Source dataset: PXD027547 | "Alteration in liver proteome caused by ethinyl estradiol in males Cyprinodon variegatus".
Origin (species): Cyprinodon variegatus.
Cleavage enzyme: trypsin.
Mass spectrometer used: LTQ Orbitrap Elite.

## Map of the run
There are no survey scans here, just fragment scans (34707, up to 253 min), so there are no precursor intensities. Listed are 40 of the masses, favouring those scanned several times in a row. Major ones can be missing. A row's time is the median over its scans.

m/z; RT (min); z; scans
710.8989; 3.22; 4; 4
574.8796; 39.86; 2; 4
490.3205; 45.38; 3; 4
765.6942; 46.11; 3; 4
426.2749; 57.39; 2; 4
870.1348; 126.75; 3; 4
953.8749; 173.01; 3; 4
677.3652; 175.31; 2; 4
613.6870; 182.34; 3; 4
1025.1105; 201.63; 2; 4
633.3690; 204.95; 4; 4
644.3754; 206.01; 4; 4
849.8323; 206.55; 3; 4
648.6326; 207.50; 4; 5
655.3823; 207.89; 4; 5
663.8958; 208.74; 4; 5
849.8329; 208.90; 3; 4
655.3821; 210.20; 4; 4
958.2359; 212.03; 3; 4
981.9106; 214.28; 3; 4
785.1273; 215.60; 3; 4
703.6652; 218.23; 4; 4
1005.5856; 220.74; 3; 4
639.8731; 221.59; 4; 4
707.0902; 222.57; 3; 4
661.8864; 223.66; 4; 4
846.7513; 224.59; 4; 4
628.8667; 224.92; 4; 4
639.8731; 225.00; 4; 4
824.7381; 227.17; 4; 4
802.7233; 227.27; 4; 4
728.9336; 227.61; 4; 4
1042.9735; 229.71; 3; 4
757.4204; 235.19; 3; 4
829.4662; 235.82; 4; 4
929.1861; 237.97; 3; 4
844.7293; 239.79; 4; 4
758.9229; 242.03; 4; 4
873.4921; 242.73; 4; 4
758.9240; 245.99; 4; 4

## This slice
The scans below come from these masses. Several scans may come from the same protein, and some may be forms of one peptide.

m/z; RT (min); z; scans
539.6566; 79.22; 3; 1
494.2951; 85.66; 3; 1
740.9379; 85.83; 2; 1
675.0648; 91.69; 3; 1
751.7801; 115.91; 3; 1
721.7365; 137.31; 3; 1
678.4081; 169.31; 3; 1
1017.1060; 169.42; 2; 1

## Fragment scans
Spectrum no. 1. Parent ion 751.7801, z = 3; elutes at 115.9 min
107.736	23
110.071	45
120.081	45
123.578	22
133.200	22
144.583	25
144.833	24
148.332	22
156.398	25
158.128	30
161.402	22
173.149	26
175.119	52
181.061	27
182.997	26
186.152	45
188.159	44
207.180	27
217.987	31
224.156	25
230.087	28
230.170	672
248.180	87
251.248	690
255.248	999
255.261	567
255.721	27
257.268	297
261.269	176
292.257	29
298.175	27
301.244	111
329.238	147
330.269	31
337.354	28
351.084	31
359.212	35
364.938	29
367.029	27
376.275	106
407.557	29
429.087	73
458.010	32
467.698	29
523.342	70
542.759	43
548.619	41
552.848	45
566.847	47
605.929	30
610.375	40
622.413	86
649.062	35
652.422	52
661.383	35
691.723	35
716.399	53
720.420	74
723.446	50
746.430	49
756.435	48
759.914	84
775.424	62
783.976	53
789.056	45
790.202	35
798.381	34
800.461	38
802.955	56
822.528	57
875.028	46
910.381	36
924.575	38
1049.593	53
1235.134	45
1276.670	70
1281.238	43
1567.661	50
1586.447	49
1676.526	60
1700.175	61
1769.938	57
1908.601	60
Proposed sequence: (tmt)-VFQGNK(tmt)PSN(deam)SIVFK(tmt), 80%
Annotation: 120.081 [F immonium], 230.170 [tag ion], 301.244 [a1], 329.238 [b1], 376.275 [y1], 523.342 [y2], 566.847 [b6^2], 622.413 [y3], 661.383 [b4], 716.399 [b9^2], 759.914 [b10^2], 775.424 [b5], 822.528 [y5]

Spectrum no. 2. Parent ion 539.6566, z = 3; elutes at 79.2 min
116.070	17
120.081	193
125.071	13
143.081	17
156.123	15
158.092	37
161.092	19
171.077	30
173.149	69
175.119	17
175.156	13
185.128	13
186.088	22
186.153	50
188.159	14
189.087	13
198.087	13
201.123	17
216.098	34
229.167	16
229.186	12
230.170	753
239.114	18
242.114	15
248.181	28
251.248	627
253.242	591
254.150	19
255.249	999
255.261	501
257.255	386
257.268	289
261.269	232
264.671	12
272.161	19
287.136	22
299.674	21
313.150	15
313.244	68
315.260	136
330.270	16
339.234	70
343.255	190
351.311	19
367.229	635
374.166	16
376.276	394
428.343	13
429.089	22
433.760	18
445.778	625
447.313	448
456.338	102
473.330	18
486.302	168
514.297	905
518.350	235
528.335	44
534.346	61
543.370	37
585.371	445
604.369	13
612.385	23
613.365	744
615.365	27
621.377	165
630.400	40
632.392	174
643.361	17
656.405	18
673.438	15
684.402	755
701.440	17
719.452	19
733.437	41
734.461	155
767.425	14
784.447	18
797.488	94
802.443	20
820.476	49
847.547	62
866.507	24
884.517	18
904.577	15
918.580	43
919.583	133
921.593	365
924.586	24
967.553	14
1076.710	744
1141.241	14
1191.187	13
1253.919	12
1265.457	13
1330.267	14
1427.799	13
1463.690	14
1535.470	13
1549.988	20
Proposed sequence: (tmt)-HFVALSTNAAK(tmt), 99%
Annotation: 120.081 [F immonium], 230.170 [tag ion], 254.150 [int(ALS-H2O)], 272.161 [int(ALS)], 287.136 [int(TNA)], 339.234 [a1], 367.229 [b1], 374.166 [int(STNA)], 376.276 [y1], 433.760 [b6-H2O^2], 447.313 [y2], 486.302 [a2], 514.297 [b2], 518.350 [y3], 585.371 [a3], 613.365 [b3], 615.365 [y4-NH3], 632.392 [y4], 656.405 [a4], 684.402 [b4], 733.437 [y5], 797.488 [b5], 820.476 [y6], 866.507 [b6-H2O], 884.517 [b6], 967.553 [b7-H2O]

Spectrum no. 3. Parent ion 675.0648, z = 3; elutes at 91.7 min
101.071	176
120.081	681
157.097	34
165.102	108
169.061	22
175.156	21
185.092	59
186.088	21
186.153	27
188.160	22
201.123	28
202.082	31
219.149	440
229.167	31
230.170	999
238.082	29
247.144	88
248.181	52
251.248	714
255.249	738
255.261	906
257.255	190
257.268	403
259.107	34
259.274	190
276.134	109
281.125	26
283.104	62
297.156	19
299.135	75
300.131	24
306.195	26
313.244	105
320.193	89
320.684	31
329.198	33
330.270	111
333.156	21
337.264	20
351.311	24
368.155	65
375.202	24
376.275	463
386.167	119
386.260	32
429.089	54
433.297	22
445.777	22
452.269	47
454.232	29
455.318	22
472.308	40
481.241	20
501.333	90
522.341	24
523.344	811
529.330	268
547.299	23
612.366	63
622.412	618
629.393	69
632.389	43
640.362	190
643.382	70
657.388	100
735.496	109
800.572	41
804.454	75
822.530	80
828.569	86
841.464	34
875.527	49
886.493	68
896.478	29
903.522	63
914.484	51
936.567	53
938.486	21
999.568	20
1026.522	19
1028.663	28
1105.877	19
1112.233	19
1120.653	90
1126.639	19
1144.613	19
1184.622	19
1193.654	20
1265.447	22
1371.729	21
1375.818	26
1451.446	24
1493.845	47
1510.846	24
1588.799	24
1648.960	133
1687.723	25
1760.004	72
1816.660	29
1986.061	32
Proposed sequence: VFQGNK(tmt)PSNSIVFK(tmt), 99%
Annotation: 101.071 [Q immonium], 120.081 [F immonium], 219.149 [a2], 230.170 [tag ion], 247.144 [b2], 281.125 [int(PSN-H2O)], 299.135 [int(PSN)], 300.131 [int(QGN)], 333.156 [int(FQG)], 375.202 [b3], 376.275 [y1], 386.167 [int(PSNS)], 452.269 [b6^2], 523.344 [y2], 529.330 [int(GNK(tmt))], 622.412 [y3], 657.388 [int(QGNK(tmt))], 735.496 [y4], 822.530 [y5], 875.527 [a6], 886.493 [b6-NH3], 903.522 [b6], 936.567 [y6], 1120.653 [y8], 1184.622 [b9-NH3], 1648.960 [y11], 1760.004 [y12-NH3]

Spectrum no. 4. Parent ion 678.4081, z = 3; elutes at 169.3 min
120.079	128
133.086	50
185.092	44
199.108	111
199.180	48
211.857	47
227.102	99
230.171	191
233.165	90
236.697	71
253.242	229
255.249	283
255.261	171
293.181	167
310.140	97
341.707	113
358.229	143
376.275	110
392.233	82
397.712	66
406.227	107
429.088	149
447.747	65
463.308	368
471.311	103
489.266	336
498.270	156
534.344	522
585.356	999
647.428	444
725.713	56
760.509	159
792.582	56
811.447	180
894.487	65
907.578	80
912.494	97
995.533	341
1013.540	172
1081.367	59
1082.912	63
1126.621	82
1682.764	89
Proposed sequence: (tmt)-QLNPETTLFIIASK(tmt), 99%
Annotation: 120.079 [F immonium], 199.108 [int(PE-CO)], 227.102 [int(PE)], 230.171 [tag ion], 358.229 [b1], 376.275 [y1], 463.308 [y2], 471.311 [b2], 534.344 [y3], 585.356 [b3], 647.428 [y4], 760.509 [y5], 811.447 [b5], 894.487 [b6-H2O], 907.578 [y6], 912.494 [b6], 995.533 [b7-H2O], 1013.540 [b7], 1126.621 [b8]

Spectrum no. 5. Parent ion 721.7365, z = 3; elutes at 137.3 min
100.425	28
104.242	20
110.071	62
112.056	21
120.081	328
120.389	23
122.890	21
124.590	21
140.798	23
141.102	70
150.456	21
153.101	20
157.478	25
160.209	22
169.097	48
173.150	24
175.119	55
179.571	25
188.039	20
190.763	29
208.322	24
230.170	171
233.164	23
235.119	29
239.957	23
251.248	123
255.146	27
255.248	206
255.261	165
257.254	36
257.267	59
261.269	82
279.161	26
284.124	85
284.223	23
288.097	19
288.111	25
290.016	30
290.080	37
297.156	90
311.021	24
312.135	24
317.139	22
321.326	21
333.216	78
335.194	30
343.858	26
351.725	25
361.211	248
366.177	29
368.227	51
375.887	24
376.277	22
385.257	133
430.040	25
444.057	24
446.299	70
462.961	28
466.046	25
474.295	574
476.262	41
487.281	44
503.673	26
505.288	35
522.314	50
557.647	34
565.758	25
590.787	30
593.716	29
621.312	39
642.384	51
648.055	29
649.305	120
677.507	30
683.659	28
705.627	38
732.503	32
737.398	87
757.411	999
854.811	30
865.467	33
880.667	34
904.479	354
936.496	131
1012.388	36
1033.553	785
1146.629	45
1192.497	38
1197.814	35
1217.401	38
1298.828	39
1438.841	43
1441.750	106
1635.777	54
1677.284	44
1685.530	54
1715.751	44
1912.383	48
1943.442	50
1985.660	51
Proposed sequence: (tmt)-MIPADFLIPAQSQHPIR, 99%
Annotation: 110.071 [H immonium], 120.081 [F immonium], 141.102 [int(PA-CO)], 169.097 [int(PA)], 175.119 [y1], 230.170 [tag ion], 235.119 [int(HP)], 284.124 [int(PAD)], 297.156 [int(PAQ)], 333.216 [a1], 361.211 [b1], 368.227 [y3-NH3], 385.257 [y3], 446.299 [a2], 474.295 [b2], 476.262 [int(QHPI)], 505.288 [y4-NH3], 522.314 [y4], 642.384 [b4], 649.305 [int(PAQSQH)], 737.398 [y6], 757.411 [b5], 865.467 [y7], 904.479 [b6], 936.496 [y8], 1033.553 [y9], 1146.629 [y10]

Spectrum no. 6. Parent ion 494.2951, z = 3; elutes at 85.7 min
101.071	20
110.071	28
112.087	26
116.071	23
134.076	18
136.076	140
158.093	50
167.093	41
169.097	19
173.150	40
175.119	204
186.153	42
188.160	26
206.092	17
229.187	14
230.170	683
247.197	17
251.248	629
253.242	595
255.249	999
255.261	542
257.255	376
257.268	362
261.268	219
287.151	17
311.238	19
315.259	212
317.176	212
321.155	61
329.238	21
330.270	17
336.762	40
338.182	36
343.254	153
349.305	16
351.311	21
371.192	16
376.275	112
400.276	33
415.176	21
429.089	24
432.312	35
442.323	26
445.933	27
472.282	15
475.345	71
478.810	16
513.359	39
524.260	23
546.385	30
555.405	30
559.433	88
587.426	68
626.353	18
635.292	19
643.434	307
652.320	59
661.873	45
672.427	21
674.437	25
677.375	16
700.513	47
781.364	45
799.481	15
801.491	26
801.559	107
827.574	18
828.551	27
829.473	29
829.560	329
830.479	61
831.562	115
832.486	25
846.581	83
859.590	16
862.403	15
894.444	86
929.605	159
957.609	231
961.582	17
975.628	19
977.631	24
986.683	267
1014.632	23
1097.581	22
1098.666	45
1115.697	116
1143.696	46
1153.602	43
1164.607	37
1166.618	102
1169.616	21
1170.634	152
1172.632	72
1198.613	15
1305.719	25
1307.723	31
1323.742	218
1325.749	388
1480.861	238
Proposed sequence: (tmt)-K(tmt)LEQWYR, 99%
Annotation: 101.071 [Q immonium], 112.087 [R-NH3 immonium], 136.076 [Y immonium], 158.093 [y1-NH3], 175.119 [y1], 230.170 [tag ion], 321.155 [y2-NH3], 338.182 [y2], 524.260 [y3], 559.433 [a1], 587.426 [b1], 635.292 [y4-NH3], 652.320 [y4], 700.513 [b2], 781.364 [y5], 801.559 [a3], 829.560 [b3], 894.444 [y6], 957.609 [b4], 1115.697 [a5], 1143.696 [b5], 1480.861 [precursor]

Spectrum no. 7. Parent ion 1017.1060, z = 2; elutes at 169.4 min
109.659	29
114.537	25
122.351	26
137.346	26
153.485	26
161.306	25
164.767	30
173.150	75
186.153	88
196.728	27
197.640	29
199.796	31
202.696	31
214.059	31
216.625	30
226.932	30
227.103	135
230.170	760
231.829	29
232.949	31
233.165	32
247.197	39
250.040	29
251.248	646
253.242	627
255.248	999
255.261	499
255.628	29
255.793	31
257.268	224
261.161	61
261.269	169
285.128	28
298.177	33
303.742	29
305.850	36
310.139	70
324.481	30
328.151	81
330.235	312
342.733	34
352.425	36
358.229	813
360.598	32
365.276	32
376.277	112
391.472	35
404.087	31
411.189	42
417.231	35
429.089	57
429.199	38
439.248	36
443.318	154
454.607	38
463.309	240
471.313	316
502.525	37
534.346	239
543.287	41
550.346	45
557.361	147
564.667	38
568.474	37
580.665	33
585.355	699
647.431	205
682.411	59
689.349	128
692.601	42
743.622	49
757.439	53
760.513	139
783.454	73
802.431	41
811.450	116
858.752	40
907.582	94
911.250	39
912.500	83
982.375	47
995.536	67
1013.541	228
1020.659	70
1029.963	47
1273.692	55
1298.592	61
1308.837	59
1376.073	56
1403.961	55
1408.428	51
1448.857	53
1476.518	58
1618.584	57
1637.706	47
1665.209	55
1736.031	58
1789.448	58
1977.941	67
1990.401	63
The same neutral mass as scan 4, in a different charge state and at about the same time. The peaks in common include scan 4's b6, b7, y1, y2, y3, y4, y5 and y6.
Proposed sequence: (tmt)-QLNPETTLFIIASK(tmt), 99%
Annotation: 230.170 [tag ion], 310.139 [int(PET-H2O)], 328.151 [int(PET)], 330.235 [a1], 358.229 [b1], 376.277 [y1], 429.199 [int(PETT)], 443.318 [a2], 463.309 [y2], 471.313 [b2], 534.346 [y3], 557.361 [a3], 585.355 [b3], 647.431 [y4], 682.411 [b4], 689.349 [int(PETTLF)], 760.513 [y5], 783.454 [a5], 811.450 [b5], 907.582 [y6], 912.500 [b6], 995.536 [b7-H2O], 1013.541 [b7], 1020.659 [y7], 1273.692 [b9], 1448.857 [y11]

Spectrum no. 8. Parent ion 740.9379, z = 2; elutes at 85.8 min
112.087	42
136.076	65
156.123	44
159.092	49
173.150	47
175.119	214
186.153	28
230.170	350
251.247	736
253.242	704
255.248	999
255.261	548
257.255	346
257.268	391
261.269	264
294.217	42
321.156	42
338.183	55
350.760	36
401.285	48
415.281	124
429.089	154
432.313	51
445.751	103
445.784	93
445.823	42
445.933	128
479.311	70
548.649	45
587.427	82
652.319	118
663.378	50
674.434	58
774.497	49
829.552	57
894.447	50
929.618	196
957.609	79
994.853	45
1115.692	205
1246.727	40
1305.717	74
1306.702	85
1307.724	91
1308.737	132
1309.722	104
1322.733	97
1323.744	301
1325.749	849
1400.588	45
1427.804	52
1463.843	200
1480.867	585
The same neutral mass as scan 6, at another charge and at about the same time. Shared peaks include scan 6's b1, b3, b4, y1, y2, y4 and y6.
Proposed sequence: (tmt)-K(tmt)LEQWYR, 90%
Annotation: 112.087 [R-NH3 immonium], 136.076 [Y immonium], 159.092 [W immonium], 175.119 [y1], 230.170 [tag ion], 321.156 [y2-NH3], 338.183 [y2], 479.311 [b4^2], 587.427 [b1], 652.319 [y4], 829.552 [b3], 894.447 [y6], 929.618 [a4], 957.609 [b4], 1480.867 [precursor]

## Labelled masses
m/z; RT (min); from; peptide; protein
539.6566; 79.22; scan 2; (tmt)-HFVALSTNAAK(tmt); Glucose-6-phosphate isomerase (A0A3Q2G2P3)
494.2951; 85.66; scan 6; (tmt)-K(tmt)LEQWYR; Glucose-6-phosphate isomerase (A0A3Q2G2P3)
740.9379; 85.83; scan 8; (tmt)-K(tmt)LEQWYR; Glucose-6-phosphate isomerase (A0A3Q2G2P3)
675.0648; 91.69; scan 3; VFQGNK(tmt)PSNSIVFK(tmt); Glucose-6-phosphate isomerase (A0A3Q2G2P3)
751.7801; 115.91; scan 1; (tmt)-VFQGNK(tmt)PSN(deam)SIVFK(tmt) (uncertain); Glucose-6-phosphate isomerase (A0A3Q2G2P3), if the peptide is right
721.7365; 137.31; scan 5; (tmt)-MIPADFLIPAQSQHPIR; Glucose-6-phosphate isomerase (A0A3Q2G2P3)
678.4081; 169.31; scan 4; (tmt)-QLNPETTLFIIASK(tmt); Glucose-6-phosphate isomerase (A0A3Q2G2P3)
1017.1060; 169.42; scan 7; (tmt)-QLNPETTLFIIASK(tmt); Glucose-6-phosphate isomerase (A0A3Q2G2P3)

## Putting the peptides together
- Scans 2, 3, 4, 5, 6, 7 and 8: 5 peptides of Glucose-6-phosphate isomerase (A0A3Q2G2P3). These scans cover residues 11-17, 197-210, 241-251, 400-416 and 466-479 of its 553 residues. Scan 1 may belong here too.